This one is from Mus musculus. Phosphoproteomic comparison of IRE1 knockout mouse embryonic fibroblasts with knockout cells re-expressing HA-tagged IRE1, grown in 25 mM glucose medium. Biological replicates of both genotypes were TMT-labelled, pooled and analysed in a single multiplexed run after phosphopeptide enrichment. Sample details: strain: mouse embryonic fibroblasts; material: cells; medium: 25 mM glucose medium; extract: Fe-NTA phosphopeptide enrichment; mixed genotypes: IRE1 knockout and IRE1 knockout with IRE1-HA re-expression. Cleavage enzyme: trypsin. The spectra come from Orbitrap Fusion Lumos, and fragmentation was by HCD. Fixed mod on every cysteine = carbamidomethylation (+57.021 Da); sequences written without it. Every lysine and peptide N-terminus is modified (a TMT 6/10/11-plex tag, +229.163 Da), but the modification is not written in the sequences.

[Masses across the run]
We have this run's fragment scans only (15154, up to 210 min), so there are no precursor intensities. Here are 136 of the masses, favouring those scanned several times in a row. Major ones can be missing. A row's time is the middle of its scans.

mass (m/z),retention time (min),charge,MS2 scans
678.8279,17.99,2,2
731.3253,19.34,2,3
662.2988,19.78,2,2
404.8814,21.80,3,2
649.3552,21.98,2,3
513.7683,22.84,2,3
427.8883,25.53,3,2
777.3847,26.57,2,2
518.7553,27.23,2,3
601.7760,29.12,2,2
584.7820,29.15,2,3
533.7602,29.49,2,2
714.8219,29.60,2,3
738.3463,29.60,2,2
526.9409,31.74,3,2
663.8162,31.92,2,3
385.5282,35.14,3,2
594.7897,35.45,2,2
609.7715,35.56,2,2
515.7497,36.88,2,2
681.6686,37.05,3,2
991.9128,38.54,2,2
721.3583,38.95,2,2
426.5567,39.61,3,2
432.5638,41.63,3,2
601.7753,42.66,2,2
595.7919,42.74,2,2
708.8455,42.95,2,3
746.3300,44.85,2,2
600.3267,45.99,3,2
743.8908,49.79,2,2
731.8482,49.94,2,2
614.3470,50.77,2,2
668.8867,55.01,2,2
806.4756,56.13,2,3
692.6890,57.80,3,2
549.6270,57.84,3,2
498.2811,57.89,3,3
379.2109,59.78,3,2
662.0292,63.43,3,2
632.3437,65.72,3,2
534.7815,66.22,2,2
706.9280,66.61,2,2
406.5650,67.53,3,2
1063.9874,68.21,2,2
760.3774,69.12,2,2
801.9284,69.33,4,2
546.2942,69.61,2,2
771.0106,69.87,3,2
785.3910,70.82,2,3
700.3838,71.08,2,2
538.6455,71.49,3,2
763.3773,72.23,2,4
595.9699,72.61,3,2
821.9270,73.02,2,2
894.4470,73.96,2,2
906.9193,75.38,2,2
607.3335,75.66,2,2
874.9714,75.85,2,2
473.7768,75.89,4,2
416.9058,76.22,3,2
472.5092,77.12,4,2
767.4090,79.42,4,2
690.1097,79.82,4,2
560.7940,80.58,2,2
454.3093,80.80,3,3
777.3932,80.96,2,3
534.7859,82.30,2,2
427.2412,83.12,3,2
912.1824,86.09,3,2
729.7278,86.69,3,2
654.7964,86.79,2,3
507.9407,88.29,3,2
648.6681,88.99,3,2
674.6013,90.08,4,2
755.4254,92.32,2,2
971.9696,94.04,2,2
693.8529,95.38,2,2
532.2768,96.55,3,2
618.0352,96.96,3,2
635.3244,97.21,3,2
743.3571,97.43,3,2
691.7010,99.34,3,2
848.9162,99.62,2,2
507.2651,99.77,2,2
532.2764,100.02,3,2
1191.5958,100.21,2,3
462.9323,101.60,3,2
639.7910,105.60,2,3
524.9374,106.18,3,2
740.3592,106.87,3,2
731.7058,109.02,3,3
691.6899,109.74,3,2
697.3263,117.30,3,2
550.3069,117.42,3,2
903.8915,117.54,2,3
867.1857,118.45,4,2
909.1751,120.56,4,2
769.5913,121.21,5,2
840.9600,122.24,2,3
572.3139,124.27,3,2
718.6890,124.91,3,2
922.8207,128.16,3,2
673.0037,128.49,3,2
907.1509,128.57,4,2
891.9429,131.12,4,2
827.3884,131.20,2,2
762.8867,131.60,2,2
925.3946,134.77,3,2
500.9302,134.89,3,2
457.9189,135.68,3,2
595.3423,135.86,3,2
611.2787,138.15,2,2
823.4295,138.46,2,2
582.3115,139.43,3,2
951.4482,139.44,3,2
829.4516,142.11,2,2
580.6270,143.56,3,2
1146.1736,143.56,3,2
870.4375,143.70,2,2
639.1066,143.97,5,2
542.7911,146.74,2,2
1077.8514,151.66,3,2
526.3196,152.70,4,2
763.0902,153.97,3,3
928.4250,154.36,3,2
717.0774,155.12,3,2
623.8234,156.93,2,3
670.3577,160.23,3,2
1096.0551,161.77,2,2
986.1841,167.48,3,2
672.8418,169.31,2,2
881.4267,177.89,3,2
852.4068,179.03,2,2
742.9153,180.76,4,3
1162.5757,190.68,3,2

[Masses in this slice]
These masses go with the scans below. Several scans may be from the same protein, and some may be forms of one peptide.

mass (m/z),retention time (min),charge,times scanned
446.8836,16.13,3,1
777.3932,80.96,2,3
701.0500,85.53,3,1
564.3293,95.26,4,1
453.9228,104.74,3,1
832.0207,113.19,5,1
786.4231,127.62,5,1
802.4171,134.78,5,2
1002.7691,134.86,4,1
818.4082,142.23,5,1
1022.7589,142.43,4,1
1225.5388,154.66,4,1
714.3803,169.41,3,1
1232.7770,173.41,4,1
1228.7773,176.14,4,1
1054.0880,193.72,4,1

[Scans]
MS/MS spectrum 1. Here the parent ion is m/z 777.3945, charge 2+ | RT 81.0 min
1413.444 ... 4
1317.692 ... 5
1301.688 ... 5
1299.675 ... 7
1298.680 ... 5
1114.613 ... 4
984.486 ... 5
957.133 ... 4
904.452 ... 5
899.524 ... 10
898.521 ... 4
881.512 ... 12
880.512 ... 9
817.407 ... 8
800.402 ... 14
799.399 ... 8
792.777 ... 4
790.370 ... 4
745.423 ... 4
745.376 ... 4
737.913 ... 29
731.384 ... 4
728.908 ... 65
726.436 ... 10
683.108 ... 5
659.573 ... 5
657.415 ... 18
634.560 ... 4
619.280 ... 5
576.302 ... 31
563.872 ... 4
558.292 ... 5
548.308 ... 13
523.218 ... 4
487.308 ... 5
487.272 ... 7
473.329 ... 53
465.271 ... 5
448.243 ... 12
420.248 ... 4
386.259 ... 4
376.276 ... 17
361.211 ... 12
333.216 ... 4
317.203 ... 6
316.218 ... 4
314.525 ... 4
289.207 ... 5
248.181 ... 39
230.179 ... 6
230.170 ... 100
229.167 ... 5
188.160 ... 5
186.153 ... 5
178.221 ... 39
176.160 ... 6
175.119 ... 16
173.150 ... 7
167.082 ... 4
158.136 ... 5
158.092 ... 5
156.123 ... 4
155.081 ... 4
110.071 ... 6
Fragment matches: {"y(1)": 376.276, "y(2)": 473.329, "y(4)": 657.415, "b(1)": 361.211, "b(2)": 448.243, "b(3)": 576.302, "y(5)-H3PO4": 726.436, "y(7)-H3PO4": 880.512, "b(3)-H2O": 558.292, "b(6)-H3PO4": 799.399, "a(1)": 333.216, "a(2)": 420.248, "a(3)": 548.308, "cleaved tag": 230.170}
ID: MSQPGS(+79.97)PSPK
Confidence in the match: high, 85%
Could also be: MSQPGSPS(+79.97)PK (very low, 10%)
The site of the modification is ambiguous.

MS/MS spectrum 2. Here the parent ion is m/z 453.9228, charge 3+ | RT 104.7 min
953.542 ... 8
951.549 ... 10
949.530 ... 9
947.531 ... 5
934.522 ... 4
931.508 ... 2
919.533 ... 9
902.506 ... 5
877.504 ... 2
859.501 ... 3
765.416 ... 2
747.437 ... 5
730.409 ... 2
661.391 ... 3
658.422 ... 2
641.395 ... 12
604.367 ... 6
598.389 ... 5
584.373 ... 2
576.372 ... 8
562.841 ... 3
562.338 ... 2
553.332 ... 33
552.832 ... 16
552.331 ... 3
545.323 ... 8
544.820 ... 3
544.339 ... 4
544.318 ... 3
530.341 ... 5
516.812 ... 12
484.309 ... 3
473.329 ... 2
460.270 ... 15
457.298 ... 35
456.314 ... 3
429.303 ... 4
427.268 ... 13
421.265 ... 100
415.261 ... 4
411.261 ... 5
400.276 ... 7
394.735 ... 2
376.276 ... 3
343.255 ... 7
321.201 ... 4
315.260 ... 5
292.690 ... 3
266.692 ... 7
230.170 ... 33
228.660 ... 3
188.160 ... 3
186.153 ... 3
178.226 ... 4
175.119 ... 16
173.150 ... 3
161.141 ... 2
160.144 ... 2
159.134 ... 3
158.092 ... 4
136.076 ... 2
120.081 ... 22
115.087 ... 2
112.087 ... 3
Fragment matches: {"y(1)": 175.119, "y(2)^2+": 266.692, "b(1)": 343.255, "b(2)": 400.276, "b(3)": 457.298, "b(4)": 604.367, "b(5)": 661.391, "y(1)-NH3": 158.092, "y(4)-H3PO4": 658.422, "y(7)-H3PO4": 919.533, "y(7)-H3PO4^2+": 460.270, "b(6)-H3PO4": 730.409, "b(7)-H3PO4^2+": 544.339, "a(1)": 315.260, "a(3)": 429.303, "a(4)": 576.372, "p-H3PO4^3+": 421.265, "immonium R-NH3": 112.087, "immonium F": 120.081, "cleaved tag": 230.170}
ID: LGGFGS(+79.97)KR
Confidence in the match: very high, 99%

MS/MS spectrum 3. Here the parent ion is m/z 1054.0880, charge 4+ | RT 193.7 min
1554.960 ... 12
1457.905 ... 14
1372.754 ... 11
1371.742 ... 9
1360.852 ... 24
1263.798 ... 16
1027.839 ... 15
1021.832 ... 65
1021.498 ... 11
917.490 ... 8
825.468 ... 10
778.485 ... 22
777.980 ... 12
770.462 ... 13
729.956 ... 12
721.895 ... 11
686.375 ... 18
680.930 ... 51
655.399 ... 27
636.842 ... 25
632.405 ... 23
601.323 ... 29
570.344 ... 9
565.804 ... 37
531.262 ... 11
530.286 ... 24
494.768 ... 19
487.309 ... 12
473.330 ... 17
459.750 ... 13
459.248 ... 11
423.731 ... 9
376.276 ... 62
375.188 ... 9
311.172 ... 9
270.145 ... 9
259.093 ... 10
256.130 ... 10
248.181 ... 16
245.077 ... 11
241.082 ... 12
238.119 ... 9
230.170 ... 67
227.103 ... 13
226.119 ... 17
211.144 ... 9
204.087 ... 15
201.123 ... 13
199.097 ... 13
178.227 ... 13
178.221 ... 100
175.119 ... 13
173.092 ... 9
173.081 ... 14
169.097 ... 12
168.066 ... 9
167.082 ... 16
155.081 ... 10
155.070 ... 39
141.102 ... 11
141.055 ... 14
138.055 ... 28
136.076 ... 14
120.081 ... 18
Fragment matches: {"y(1)": 376.276, "y(9)": 1263.798, "y(9)^2+": 632.405, "y(10)": 1360.852, "y(10)^2+": 680.930, "y(11)": 1457.905, "y(12)": 1554.960, "y(12)^2+": 777.980, "b(9)": 917.490, "b(15)": 1371.742, "cleaved tag": 230.170, "b(15) 13C": 1372.754}
ID: GSSGASVAAAAAAAVAVVESMVTATEVAPPPPPVEVPIRK
Confidence in the match: low, 60%

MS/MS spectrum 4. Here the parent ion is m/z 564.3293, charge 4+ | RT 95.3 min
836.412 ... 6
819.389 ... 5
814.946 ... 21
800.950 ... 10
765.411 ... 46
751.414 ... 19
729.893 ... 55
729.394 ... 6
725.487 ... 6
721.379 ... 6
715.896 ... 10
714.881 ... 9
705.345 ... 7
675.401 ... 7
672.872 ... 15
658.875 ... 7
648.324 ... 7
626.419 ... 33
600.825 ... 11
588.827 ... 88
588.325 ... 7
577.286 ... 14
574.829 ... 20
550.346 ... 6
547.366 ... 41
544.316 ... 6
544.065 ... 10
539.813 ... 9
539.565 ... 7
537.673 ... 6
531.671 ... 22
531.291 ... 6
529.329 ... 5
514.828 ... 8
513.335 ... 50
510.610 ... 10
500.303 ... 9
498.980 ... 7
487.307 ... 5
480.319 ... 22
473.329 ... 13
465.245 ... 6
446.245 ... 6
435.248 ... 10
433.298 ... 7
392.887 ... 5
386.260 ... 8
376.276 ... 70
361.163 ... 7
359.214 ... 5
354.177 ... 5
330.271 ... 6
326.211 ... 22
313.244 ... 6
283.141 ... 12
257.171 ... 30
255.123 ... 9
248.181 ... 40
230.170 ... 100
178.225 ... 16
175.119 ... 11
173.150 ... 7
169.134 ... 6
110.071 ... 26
Fragment matches: {"y(1)": 376.276, "y(2)": 513.335, "y(2)^2+": 257.171, "y(3)": 626.419, "y(4)": 725.487, "b(1)": 359.214, "b(2)": 446.245, "b(3)": 577.286, "b(4)": 648.324, "b(5)": 705.345, "b(6)": 819.389, "b(7)^2+": 588.827, "b(9)^2+": 672.872, "b(10)^2+": 729.893, "b(11)^2+": 765.411, "b(12)^2+": 814.946, "b(10)-NH3^2+": 721.379, "int(PAN)": 283.141, "int(PANA)": 354.177, "int(GNK)": 529.329, "immonium H": 110.071, "cleaved tag": 230.170}
ID: ESMAGNKPANAVLHK
Confidence in the match: very high, 99%

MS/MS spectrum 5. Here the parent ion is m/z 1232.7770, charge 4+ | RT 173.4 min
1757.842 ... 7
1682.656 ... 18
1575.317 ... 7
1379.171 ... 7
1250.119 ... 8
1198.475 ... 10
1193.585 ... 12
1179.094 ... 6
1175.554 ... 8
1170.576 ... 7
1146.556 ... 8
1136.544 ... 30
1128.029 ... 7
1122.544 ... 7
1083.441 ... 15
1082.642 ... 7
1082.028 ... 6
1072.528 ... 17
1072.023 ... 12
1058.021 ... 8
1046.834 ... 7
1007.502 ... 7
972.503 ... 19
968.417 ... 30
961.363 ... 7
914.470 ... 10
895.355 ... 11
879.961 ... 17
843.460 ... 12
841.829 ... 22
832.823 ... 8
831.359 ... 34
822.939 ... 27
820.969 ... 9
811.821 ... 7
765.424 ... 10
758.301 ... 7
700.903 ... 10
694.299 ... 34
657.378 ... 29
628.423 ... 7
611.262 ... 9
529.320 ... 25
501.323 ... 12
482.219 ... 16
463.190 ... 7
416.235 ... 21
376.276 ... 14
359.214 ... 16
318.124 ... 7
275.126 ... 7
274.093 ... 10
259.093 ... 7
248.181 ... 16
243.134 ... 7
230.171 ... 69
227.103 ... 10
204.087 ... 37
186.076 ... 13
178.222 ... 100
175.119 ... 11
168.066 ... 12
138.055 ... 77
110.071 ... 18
Fragment matches: {"y(1)": 175.119, "y(3)": 482.219, "y(4)": 611.262, "y(5)": 758.301, "y(6)": 895.355, "b(1)": 359.214, "b(2)": 416.235, "b(3)": 529.320, "b(4)": 657.378, "b(5)": 843.460, "b(6)": 972.503, "b(8)^2+": 700.903, "b(9)^2+": 765.424, "b(10)^2+": 822.939, "b(11)^2+": 879.961, "y(2)-NH3": 318.124, "y(5)-CH4SO": 694.299, "y(6)-CH4SO": 831.359, "y(7)-CH4SO": 968.417, "y(8)-CH4SO": 1083.441, "y(9)-CH4SO": 1198.475, "y(13)-CH4SO": 1682.656, "b(12)-H3PO4^2+": 914.470, "b(14)-H3PO4^2+": 1007.502, "b(15)-H3PO4^2+": 1072.023, "b(16)-H3PO4^2+": 1136.544, "a(3)": 501.323, "immonium H": 110.071, "cleaved tag": 230.171, "b(15)-H3PO4^2+ 13C": 1072.528}
ID: EGIQWEAKEDNS(+79.97)EGEEILEEVGGDPEEEDDHHM(+15.99)EFCR
Confidence in the match: very high, 99%

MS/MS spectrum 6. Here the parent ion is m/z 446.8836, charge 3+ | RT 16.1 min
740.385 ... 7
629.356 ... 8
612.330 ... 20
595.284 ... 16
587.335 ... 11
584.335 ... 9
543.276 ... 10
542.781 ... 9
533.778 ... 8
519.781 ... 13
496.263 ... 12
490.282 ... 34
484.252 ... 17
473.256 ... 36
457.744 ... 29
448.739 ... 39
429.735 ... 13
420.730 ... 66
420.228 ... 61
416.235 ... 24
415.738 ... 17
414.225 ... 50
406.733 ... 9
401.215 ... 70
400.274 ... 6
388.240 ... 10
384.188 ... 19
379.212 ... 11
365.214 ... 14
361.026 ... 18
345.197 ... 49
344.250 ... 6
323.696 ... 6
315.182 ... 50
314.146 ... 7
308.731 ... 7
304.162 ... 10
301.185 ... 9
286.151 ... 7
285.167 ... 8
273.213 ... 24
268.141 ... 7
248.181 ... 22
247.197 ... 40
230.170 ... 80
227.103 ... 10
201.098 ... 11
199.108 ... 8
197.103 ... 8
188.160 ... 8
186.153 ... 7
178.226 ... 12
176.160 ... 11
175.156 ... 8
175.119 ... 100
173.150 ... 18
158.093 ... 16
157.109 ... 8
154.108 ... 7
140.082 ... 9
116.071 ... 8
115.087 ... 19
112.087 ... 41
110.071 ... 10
Fragment matches: {"y(1)": 175.119, "y(2)": 304.162, "y(3)": 401.215, "b(1)": 345.197, "b(2)": 416.235, "b(3)": 473.256, "b(4)": 629.356, "b(4)^2+": 315.182, "b(5)^2+": 379.212, "y(1)-H2O": 157.109, "y(1)-NH3": 158.093, "y(2)-H2O": 286.151, "y(3)-NH3": 384.188, "y(4)-H3PO4": 484.252, "y(8)-H3PO4^2+": 448.739, "b(4)-NH3": 612.330, "b(5)-NH3": 740.385, "b(6)-H3PO4^2+": 420.730, "b(8)-H3PO4^2+": 533.778, "a(2)": 388.240, "p-H3PO4^3+": 414.225, "int(PE-CO)": 199.108, "int(PE)": 227.103, "int(RQ)": 285.167, "immonium R-NH3": 112.087, "cleaved tag": 230.170}
ID: DAGRQT(+79.97)PER
Confidence in the match: very high, 99%

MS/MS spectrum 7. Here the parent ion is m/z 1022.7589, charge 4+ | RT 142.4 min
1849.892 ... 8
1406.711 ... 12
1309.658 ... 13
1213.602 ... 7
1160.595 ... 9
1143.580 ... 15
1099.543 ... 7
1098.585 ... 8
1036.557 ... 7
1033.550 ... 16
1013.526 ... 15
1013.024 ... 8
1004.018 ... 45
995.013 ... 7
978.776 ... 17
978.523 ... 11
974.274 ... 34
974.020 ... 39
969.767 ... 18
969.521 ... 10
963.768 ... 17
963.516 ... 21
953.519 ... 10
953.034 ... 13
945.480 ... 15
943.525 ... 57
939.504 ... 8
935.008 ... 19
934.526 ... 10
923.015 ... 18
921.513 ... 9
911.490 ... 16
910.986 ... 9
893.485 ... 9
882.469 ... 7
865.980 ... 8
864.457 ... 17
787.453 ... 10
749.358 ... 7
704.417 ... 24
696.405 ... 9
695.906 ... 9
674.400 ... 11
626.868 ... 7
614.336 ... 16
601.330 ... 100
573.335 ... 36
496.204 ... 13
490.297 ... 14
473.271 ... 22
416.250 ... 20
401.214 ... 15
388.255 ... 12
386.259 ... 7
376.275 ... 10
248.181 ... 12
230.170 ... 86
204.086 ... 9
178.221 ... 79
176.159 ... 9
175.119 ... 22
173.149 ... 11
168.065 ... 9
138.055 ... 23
Fragment matches: {"y(1)": 175.119, "y(3)": 401.214, "y(5)": 614.336, "y(8)": 953.519, "y(10)^2+": 704.417, "b(1)": 416.250, "b(2)": 473.271, "b(3)": 601.330, "b(6)": 882.469, "y(10)-NH3^2+": 695.906, "y(12)-H3PO4^2+": 787.453, "y(15)-H3PO4^2+": 943.525, "y(17)-H3PO4^2+": 1036.557, "y(21)-NH3^2+": 1309.658, "b(6)-H2O": 864.457, "b(15)-H3PO4^2+": 910.986, "b(17)-H3PO4^2+": 1004.018, "a(1)": 388.255, "a(3)": 573.335, "int(PPDAD)": 496.204, "cleaved tag": 230.170, "y(10)-NH3^2+ 13C": 696.405, "b(15)-H3PO4^2+ 13C": 911.490}
ID: WGQPPSPT(+79.97)PVPRPPDADPNTPS(+79.97)PKPLEGRPER
Confidence in the match: moderate, 75%
Could also be: WGQPPS(+79.97)PTPVPRPPDADPNTPS(+79.97)PKPLEGRPER (very low, 10%)
The site of the modification is ambiguous.

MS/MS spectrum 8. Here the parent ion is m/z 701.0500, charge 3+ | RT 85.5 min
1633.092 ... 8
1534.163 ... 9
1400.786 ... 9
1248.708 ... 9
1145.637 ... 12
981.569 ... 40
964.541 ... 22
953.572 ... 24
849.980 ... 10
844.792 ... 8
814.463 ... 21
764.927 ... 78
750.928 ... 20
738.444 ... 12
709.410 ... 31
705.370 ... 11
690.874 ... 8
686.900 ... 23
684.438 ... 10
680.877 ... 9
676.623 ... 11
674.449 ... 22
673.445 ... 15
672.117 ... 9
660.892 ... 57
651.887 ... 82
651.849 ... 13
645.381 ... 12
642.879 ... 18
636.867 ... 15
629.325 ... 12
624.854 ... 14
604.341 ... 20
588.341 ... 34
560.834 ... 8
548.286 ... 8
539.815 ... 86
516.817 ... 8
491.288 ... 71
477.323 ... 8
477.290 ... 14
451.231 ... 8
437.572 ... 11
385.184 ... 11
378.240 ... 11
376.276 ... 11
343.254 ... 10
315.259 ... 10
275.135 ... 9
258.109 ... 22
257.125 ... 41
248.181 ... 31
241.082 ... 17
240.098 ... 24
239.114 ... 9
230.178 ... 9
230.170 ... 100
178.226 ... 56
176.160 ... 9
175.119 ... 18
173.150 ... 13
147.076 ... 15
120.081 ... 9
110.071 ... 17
Fragment matches: {"y(1)": 147.076, "y(2)": 275.135, "b(1)": 343.254, "b(4)": 684.438, "b(5)^2+": 378.240, "b(7)": 981.569, "b(7)^2+": 491.288, "b(8)^2+": 539.815, "b(9)^2+": 588.341, "b(10)^2+": 636.867, "b(11)": 1400.786, "b(12)^2+": 764.927, "b(13)^2+": 814.463, "b(14)^2+": 849.980, "y(2)-H2O": 257.125, "y(2)-NH3": 258.109, "y(3)-H2O": 385.184, "b(5)-NH3": 738.444, "b(7)-NH3": 964.541, "a(1)": 315.259, "a(7)": 953.572, "int(PPQQ)": 451.231, "int(PPPQQ)": 548.286, "cleaved tag": 230.170}
ID: LANRAPEPPPQQVAQQQ
Confidence in the match: very high, 99%

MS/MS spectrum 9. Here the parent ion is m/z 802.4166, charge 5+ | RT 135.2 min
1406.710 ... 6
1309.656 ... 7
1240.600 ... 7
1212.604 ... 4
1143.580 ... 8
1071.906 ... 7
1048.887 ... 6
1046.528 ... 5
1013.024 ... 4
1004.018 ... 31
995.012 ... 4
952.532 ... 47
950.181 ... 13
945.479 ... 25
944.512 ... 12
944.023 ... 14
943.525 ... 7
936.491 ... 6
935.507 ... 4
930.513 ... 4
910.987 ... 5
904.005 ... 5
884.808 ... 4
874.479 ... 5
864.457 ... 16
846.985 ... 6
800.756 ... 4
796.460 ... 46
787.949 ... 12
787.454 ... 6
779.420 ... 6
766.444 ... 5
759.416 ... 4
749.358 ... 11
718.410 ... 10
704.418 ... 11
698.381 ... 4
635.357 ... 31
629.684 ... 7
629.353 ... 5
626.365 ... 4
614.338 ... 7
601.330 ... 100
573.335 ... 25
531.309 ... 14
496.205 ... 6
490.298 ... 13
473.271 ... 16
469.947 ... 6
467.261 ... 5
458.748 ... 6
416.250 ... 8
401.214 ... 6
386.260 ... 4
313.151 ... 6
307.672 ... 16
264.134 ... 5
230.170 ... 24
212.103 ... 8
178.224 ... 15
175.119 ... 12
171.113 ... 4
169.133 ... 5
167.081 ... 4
Fragment matches: {"y(1)": 175.119, "y(3)": 401.214, "y(5)": 614.338, "y(5)^2+": 307.672, "y(10)^2+": 704.418, "y(10)^3+": 469.947, "y(12)^2+": 796.460, "y(12)^3+": 531.309, "y(13)^2+": 846.985, "y(14)^2+": 904.005, "y(15)^2+": 952.532, "y(15)^3+": 635.357, "y(22)^3+": 884.808, "y(24)^3+": 950.181, "b(1)": 416.250, "b(2)": 473.271, "b(3)": 601.330, "b(4)": 698.381, "y(8)-H2O": 935.507, "y(8)-NH3": 936.491, "y(12)-H2O^2+": 787.454, "y(12)-NH3^2+": 787.949, "y(15)-H2O^2+": 943.525, "y(15)-NH3^2+": 944.023, "b(6)-H3PO4": 864.457, "b(15)-H3PO4^2+": 910.987, "b(17)-H3PO4^2+": 1004.018, "a(3)": 573.335, "int(PN)": 212.103, "int(PNT)": 313.151, "int(PPDAD)": 496.205, "cleaved tag": 230.170}
ID: WGQPPS(+79.97)PTPVPRPPDADPNTPSPKPLEGRPER
Confidence in the match: high, 85%
Could also be: WGQPPSPT(+79.97)PVPRPPDADPNTPSPKPLEGRPER (very low, 10%)
The site of the modification is ambiguous.

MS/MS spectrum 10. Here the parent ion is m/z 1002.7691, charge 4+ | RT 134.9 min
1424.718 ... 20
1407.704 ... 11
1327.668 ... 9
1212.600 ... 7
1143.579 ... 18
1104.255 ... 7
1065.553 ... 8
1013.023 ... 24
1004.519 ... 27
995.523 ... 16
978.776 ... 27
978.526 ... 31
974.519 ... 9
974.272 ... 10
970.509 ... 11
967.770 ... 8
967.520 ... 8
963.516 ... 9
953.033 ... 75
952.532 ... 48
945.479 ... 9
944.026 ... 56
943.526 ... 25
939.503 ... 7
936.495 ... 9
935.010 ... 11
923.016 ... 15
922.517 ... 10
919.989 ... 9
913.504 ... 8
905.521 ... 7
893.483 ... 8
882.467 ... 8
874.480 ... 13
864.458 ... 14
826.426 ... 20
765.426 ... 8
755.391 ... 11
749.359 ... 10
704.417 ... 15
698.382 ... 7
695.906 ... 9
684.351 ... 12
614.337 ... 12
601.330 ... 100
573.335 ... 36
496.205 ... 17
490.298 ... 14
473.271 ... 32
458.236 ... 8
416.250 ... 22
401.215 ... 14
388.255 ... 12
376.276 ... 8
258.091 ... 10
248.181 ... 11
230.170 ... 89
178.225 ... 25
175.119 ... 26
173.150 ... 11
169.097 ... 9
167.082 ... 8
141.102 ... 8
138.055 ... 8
Same neutral mass as scan 9, at another charge and at about the same time. A modification may sit on another residue here, which would move the fragments between the two sites. The peaks in common include that scan's b(1), b(2), b(3), b(4), y(1), y(3), y(5) and y(10)^2+.
Fragment matches: {"y(1)": 175.119, "y(3)": 401.215, "y(5)": 614.337, "y(10)^2+": 704.417, "b(1)": 416.250, "b(2)": 473.271, "b(3)": 601.330, "b(4)": 698.382, "b(6)": 882.467, "b(12)^2+": 765.426, "b(15)^2+": 919.989, "b(17)^2+": 1013.023, "y(8)-NH3": 936.495, "y(10)-NH3^2+": 695.906, "y(15)-H3PO4^2+": 943.526, "y(23)-NH3^2+": 1407.704, "b(6)-H2O": 864.458, "b(17)-NH3^2+": 1004.519, "a(1)": 388.255, "a(3)": 573.335, "int(PPDAD)": 496.205, "cleaved tag": 230.170, "y(15)-H3PO4^2+ 13C": 944.026}
ID: WGQPPSPTPVPRPPDADPNTPS(+79.97)PKPLEGRPER
Confidence in the match: moderate, 75%
Could also be: WGQPPSPTPVPRPPDADPNT(+79.97)PSPKPLEGRPER (very low, 10%)
The site of the modification is ambiguous.

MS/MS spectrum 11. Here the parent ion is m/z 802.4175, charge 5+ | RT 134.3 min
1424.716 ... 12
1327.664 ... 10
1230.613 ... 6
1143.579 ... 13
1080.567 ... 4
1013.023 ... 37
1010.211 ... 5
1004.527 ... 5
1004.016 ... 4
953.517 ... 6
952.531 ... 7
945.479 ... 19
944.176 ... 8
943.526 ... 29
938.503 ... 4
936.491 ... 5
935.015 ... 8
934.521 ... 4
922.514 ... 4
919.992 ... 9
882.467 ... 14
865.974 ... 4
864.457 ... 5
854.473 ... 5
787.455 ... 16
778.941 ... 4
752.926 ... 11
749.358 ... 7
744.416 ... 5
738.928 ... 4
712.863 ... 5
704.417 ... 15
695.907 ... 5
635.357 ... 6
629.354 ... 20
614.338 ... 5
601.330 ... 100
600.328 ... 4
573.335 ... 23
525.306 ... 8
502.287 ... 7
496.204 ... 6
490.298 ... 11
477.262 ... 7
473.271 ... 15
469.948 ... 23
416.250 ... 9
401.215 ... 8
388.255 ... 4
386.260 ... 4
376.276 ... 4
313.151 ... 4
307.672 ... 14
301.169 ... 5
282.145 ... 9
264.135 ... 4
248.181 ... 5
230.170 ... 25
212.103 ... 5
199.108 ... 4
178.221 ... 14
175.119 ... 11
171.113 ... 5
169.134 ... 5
Same precursor as scan 9. A modification may sit on another residue here, which would move the fragments between the two sites. The peaks in common include scan 9's b(2), b(3), y(1), y(3), y(5), y(5)^2+, y(10)^2+ and y(10)^3+.
Fragment matches: {"y(1)": 175.119, "y(3)": 401.215, "y(5)": 614.338, "y(5)^2+": 307.672, "y(8)": 953.517, "y(8)^2+": 477.262, "y(10)^2+": 704.417, "y(10)^3+": 469.948, "b(1)": 416.250, "b(2)": 473.271, "b(3)": 601.330, "b(6)": 882.467, "b(8)": 1080.567, "b(15)^2+": 919.992, "b(17)^2+": 1013.023, "y(8)-NH3": 936.491, "y(10)-NH3^2+": 695.907, "y(11)-H3PO4^2+": 738.928, "y(12)-H3PO4^2+": 787.455, "y(15)-H3PO4^2+": 943.526, "b(6)-H2O": 864.457, "b(17)-H2O^2+": 1004.016, "a(1)": 388.255, "a(3)": 573.335, "a(6)": 854.473, "int(PT-CO)": 171.113, "int(PT)": 199.108, "int(PN)": 212.103, "int(PPS-H2O)": 264.135, "int(PPS)": 282.145, "int(PNT)": 313.151, "int(PPDAD)": 496.204, "cleaved tag": 230.170}
ID: WGQPPSPTPVPRPPDADPNTPS(+79.97)PKPLEGRPER
Confidence in the match: high, 90%

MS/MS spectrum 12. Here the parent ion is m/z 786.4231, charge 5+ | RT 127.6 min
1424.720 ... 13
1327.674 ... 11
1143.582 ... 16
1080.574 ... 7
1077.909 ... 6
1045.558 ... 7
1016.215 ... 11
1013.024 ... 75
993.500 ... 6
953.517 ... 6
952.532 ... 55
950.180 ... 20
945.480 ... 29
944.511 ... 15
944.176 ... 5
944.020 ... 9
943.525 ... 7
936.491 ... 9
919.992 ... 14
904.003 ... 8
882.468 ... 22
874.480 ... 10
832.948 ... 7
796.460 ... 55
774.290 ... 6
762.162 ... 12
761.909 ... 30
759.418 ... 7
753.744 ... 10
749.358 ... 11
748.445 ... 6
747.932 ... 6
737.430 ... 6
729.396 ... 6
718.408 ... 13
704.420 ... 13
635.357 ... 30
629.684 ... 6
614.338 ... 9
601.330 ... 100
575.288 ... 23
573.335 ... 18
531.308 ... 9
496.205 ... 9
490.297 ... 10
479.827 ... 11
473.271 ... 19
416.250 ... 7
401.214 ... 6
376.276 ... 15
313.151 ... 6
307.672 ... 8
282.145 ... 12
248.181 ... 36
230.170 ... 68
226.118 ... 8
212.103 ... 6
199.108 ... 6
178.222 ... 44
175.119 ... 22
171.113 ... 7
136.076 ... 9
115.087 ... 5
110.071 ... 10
Compared with scan 9, the neutral mass is about 79.97 Da lighter. Shared peaks include that scan's y(5)^2+, y(10)^2+, y(12)^2+, y(12)^3+, y(14)^2+, y(15)^2+, y(15)^3+ and y(24)^3+.
Fragment matches: {"y(1)": 175.119, "y(3)": 401.214, "y(5)": 614.338, "y(5)^2+": 307.672, "y(8)": 953.517, "y(10)^2+": 704.420, "y(11)^2+": 747.932, "y(12)^2+": 796.460, "y(12)^3+": 531.308, "y(14)^2+": 904.003, "y(15)^2+": 952.532, "y(15)^3+": 635.357, "y(17)^2+": 1045.558, "y(24)^3+": 950.180, "y(26)^3+": 1016.215, "b(1)": 416.250, "b(2)": 473.271, "b(3)": 601.330, "b(6)": 882.468, "b(8)": 1080.574, "b(15)^2+": 919.992, "b(17)^2+": 1013.024, "y(8)-NH3": 936.491, "y(15)-H2O^2+": 943.525, "y(15)-NH3^2+": 944.020, "a(3)": 573.335, "int(PT-CO)": 171.113, "int(PT)": 199.108, "int(PN)": 212.103, "int(QP)": 226.118, "int(PPS)": 282.145, "int(PNT)": 313.151, "int(PPDAD)": 496.205, "cleaved tag": 230.170}
ID: WGQPPSPTPVPRPPDADPNTPSPKPLEGRPER
Confidence in the match: high, 90%

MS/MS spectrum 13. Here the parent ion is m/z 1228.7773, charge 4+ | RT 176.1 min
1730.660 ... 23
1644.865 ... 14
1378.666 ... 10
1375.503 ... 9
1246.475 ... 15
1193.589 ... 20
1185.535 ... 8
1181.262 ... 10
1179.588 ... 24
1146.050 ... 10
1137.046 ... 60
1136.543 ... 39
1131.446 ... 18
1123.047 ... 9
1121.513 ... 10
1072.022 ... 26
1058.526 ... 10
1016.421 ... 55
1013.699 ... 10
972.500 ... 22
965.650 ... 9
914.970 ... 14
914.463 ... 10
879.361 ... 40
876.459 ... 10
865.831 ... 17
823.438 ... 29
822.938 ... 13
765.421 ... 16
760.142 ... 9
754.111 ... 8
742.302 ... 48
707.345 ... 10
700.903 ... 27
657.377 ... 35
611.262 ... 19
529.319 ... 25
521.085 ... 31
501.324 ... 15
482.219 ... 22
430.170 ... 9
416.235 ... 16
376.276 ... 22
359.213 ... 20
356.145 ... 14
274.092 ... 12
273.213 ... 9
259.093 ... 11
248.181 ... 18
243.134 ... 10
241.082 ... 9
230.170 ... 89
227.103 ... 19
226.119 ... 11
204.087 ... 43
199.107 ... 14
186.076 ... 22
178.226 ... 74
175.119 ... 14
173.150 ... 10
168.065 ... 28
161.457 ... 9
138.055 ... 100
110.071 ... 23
Compared with scan 5, the neutral mass is about 16.00 Da lighter. The peaks in common include that scan's b(4), b(6), b(8)^2+, b(9)^2+, b(10)^2+, y(1), y(3) and y(4). Shifted by that mass: that scan's y(5) to 742.302, y(6) to 879.361.
Fragment matches: {"y(1)": 175.119, "y(3)": 482.219, "y(4)": 611.262, "y(5)": 742.302, "y(6)": 879.361, "y(7)": 1016.421, "y(8)": 1131.446, "y(9)": 1246.475, "y(13)": 1730.660, "y(13)^2+": 865.831, "b(1)": 359.213, "b(2)": 416.235, "b(3)": 529.319, "b(4)": 657.377, "b(6)": 972.500, "b(8)^2+": 700.903, "b(9)^2+": 765.421, "b(10)": 1644.865, "b(10)^2+": 822.938, "b(16)^2+": 1185.535, "b(12)-H3PO4^2+": 914.463, "b(15)-H3PO4^2+": 1072.022, "b(16)-H3PO4^2+": 1136.543, "b(20)-H3PO4^2+": 1378.666, "a(3)": 501.324, "int(PE-CO)": 199.107, "int(PE)": 227.103, "int(EE-H2O)": 241.082, "int(EI)": 243.134, "int(EE)": 259.093, "int(PEE)": 356.145, "immonium H": 110.071, "cleaved tag": 230.170, "b(12)-H3PO4^2+ 13C": 914.970, "b(16)-H3PO4^2+ 13C": 1137.046}
ID: EGIQWEAKEDNS(+79.97)EGEEILEEVGGDPEEEDDHHMEFCR
Confidence in the match: very high, 99%

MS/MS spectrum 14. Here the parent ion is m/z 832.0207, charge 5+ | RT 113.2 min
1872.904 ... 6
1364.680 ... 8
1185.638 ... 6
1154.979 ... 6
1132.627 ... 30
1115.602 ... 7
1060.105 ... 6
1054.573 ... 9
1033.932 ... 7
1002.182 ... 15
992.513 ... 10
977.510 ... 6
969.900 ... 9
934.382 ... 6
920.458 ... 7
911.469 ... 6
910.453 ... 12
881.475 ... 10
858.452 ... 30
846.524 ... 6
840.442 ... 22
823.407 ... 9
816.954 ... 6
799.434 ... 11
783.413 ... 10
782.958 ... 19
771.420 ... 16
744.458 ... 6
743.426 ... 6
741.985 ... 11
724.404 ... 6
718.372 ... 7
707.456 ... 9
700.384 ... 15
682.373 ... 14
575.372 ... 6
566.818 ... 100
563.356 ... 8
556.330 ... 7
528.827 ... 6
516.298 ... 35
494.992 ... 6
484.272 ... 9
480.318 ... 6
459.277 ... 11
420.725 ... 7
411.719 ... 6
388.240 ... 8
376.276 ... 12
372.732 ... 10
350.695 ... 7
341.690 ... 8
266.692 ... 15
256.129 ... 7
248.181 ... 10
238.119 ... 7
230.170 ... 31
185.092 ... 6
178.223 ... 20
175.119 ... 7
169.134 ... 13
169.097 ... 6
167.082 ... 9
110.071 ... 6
Fragment matches: {"y(1)": 175.119, "y(2)^2+": 266.692, "y(9)": 1132.627, "y(9)^2+": 566.818, "y(12)^2+": 718.372, "y(16)^2+": 910.453, "b(2)": 388.240, "b(3)": 459.277, "b(4)": 516.298, "b(6)": 700.384, "b(7)": 771.420, "b(8)": 858.452, "b(10)": 1054.573, "y(9)-NH3": 1115.602, "b(6)-H2O": 682.373, "b(8)-H2O": 840.442, "a(7)": 743.426, "int(PS-H2O)": 167.082, "int(AP)": 169.097, "int(PS)": 185.092, "int(PSA-H2O)": 238.119, "int(PSA)": 256.129, "cleaved tag": 230.170}
ID: ASAGPSASPVPSAPSS(+79.97)PRPAAALPASESTDPASGSSNKR
Confidence in the match: low, 55%
Could also be: ASAGPSASPVPS(+79.97)APSSPRPAAALPASESTDPASGSSNKR (very low, 15%); ASAGPSASPVPSAPS(+79.97)SPRPAAALPASESTDPASGSSNKR (very low, 15%)
The site of the modification is ambiguous.

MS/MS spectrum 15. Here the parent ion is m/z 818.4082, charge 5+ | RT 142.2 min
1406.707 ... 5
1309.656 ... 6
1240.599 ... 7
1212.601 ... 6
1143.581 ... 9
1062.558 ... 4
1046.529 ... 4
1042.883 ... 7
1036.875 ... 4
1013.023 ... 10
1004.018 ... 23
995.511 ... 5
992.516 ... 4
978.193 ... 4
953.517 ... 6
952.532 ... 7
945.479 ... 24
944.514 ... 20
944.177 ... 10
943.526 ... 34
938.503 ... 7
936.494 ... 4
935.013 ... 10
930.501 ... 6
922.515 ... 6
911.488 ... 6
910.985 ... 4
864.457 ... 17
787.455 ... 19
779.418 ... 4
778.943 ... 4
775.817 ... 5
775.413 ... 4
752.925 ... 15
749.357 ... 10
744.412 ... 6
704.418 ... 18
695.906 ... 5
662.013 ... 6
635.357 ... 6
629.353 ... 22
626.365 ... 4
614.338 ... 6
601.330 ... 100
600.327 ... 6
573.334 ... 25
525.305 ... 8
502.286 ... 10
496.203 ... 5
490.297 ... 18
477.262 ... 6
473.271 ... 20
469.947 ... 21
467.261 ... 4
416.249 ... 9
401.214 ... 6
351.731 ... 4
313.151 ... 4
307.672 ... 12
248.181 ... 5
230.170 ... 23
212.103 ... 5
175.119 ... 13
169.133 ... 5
Relative to scan 11, the neutral mass is about 79.95 Da heavier. Shared peaks include that scan's y(1), y(3), y(5), y(5)^2+, y(8), y(8)^2+, y(10)^2+ and y(10)^3+.
Fragment matches: {"y(1)": 175.119, "y(3)": 401.214, "y(5)": 614.338, "y(5)^2+": 307.672, "y(8)": 953.517, "y(8)^2+": 477.262, "y(10)^2+": 704.418, "y(10)^3+": 469.947, "y(15)^2+": 992.516, "y(15)^3+": 662.013, "b(1)": 416.249, "b(2)": 473.271, "b(3)": 601.330, "y(8)-NH3": 936.494, "y(10)-NH3^2+": 695.906, "y(12)-H3PO4^2+": 787.455, "y(15)-H3PO4^2+": 943.526, "y(21)-NH3^2+": 1309.656, "b(6)-H3PO4": 864.457, "b(8)-H3PO4": 1062.558, "b(15)-H3PO4^2+": 910.985, "b(17)-H3PO4^2+": 1004.018, "a(3)": 573.334, "int(PN)": 212.103, "int(PNT)": 313.151, "int(PPDAD)": 496.203, "cleaved tag": 230.170, "b(15)-H3PO4^2+ 13C": 911.488}
ID: WGQPPS(+79.97)PTPVPRPPDADPNTPS(+79.97)PKPLEGRPER
Confidence in the match: moderate, 70%
Could also be: WGQPPSPT(+79.97)PVPRPPDADPNTPS(+79.97)PKPLEGRPER (very low, 15%)
The site of the modification is ambiguous.

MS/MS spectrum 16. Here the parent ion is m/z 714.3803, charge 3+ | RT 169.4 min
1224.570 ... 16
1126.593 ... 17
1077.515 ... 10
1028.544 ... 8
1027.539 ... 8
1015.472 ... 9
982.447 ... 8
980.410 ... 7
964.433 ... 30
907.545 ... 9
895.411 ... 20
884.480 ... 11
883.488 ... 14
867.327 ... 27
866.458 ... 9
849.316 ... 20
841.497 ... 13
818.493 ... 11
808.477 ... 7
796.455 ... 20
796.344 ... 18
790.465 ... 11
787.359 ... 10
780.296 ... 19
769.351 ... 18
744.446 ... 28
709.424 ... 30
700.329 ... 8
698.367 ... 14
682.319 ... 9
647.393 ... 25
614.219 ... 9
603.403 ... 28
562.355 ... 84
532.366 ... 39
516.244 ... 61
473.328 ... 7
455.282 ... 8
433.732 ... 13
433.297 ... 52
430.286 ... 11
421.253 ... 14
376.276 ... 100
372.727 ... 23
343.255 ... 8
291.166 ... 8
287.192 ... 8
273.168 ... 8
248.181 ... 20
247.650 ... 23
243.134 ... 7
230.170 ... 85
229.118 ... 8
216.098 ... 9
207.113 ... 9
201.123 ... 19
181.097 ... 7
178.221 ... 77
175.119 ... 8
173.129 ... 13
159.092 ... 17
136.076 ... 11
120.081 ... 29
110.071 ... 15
Fragment matches: {"y(1)": 376.276, "y(2)": 433.297, "y(3)": 532.366, "y(4)": 603.403, "y(6)": 818.493, "b(5)": 796.344, "b(6)": 895.411, "b(7)": 982.447, "b(9)": 1224.570, "b(3)-H3PO4": 455.282, "b(5)-H3PO4": 698.367, "b(7)-H2O": 964.433, "b(8)-H2O": 1077.515, "b(9)-H3PO4": 1126.593, "cleaved tag": 230.170}
ID: VGS(+79.97)QDVSLEVSQAVGK
Confidence in the match: very high, 99%

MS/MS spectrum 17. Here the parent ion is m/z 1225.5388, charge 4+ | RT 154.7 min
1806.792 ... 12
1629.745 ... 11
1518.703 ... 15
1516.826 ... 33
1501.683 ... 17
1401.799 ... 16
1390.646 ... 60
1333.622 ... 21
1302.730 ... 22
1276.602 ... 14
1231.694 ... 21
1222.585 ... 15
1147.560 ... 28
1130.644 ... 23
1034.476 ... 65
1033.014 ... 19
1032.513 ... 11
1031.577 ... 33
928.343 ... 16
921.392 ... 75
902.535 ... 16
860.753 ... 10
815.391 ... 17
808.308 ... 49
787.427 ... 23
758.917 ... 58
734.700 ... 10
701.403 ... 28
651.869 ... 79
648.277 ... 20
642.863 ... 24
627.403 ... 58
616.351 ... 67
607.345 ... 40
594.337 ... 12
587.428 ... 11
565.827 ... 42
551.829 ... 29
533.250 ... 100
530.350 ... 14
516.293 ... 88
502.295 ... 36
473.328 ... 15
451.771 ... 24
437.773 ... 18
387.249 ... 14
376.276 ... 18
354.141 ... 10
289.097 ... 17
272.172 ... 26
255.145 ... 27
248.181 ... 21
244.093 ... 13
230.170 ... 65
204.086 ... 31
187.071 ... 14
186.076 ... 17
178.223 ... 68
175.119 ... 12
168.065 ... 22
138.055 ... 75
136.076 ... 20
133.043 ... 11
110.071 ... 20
Fragment matches: {"y(1)": 175.119, "y(2)": 272.172, "y(4)": 533.250, "y(5)": 648.277, "y(6)": 808.308, "y(7)": 921.392, "y(8)": 1034.476, "y(9)": 1147.560, "y(10)": 1276.602, "y(11)": 1333.622, "y(12)": 1390.646, "y(13)": 1518.703, "y(15)": 1806.792, "b(1)": 587.428, "b(3)^2+": 387.249, "b(4)": 902.535, "b(4)^2+": 451.771, "b(5)": 1031.577, "b(5)^2+": 516.293, "b(6)": 1130.644, "b(6)^2+": 565.827, "b(7)": 1231.694, "b(7)^2+": 616.351, "b(8)": 1302.730, "b(8)^2+": 651.869, "b(9)": 1401.799, "b(9)^2+": 701.403, "b(10)": 1516.826, "b(10)^2+": 758.917, "b(11)^2+": 787.427, "y(2)-NH3": 255.145, "y(13)-NH3": 1501.683, "y(14)-NH3": 1629.745, "b(7)-H2O^2+": 607.345, "b(8)-H2O^2+": 642.863, "b(15)-H3PO4^2+": 1032.513, "b(18)-H3PO4^2+": 1222.585, "int(GE)": 187.071, "int(QD)": 244.093, "int(CQ)": 289.097, "immonium H": 110.071, "immonium C(cam)": 133.043, "immonium Y": 136.076, "cleaved tag": 230.170, "b(15)-H3PO4^2+ 13C": 1033.014}
ID: KGEEEVTAVDGYET(+79.97)DHQDYCEVCQQGGEIILCDTCPR
Confidence in the match: very high, 99%

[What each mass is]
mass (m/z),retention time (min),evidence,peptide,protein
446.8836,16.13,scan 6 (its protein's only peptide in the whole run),DAGRQT(+79.97)PER,Uncharacterized protein CXorf38 homolog (Q8C5K5) (rests on one peptide)
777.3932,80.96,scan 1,MSQPGS(+79.97)PSPK (site uncertain),Chd4
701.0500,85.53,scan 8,LANRAPEPPPQQVAQQQ,Chd4
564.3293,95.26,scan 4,ESMAGNKPANAVLHK,Chd4
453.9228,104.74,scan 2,LGGFGS(+79.97)KR,Chd4
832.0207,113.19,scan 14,ASAGPSASPVPSAPSS(+79.97)PRPAAALPASESTDPASGSSNKR (site uncertain),Tent4b
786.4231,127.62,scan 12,WGQPPSPTPVPRPPDADPNTPSPKPLEGRPER,Chd4
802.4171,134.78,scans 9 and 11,WGQPPSPTPVPRPPDADPNTPS(+79.97)PKPLEGRPER,Chd4
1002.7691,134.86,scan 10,WGQPPSPTPVPRPPDADPNTPS(+79.97)PKPLEGRPER (site uncertain),Chd4
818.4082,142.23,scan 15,WGQPPS(+79.97)PTPVPRPPDADPNTPS(+79.97)PKPLEGRPER (site uncertain),Chd4
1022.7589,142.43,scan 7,WGQPPSPT(+79.97)PVPRPPDADPNTPS(+79.97)PKPLEGRPER (site uncertain),Chd4
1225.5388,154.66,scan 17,KGEEEVTAVDGYET(+79.97)DHQDYCEVCQQGGEIILCDTCPR,Chd4
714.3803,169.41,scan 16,VGS(+79.97)QDVSLEVSQAVGK,Tent4b
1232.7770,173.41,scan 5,EGIQWEAKEDNS(+79.97)EGEEILEEVGGDPEEEDDHHM(+15.99)EFCR,Chd4
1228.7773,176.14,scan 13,EGIQWEAKEDNS(+79.97)EGEEILEEVGGDPEEEDDHHMEFCR,Chd4
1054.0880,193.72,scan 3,GSSGASVAAAAAAAVAVVESMVTATEVAPPPPPVEVPIRK (uncertain),"Chd4, if the peptide is right"

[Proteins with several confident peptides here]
- Scans 1, 2, 4, 5, 7, 8, 9, 10, 11, 12, 13, 15 and 17: 7 peptides of Chromodomain-helicase-DNA-binding protein 4 (Chd4, Q6PDQ2). These scans cover residues 291-298, 347-383, 410-446, 503-534, 1523-1532, 1841-1855 and 1899-1915 of its 1915 residues. Scan 3 may belong here too.
- Scans 14 and 16: 2 peptides of Terminal nucleotidyltransferase 4B (Tent4b, Q68ED3). These scans cover residues 43-81 and 543-558 of its 633 residues.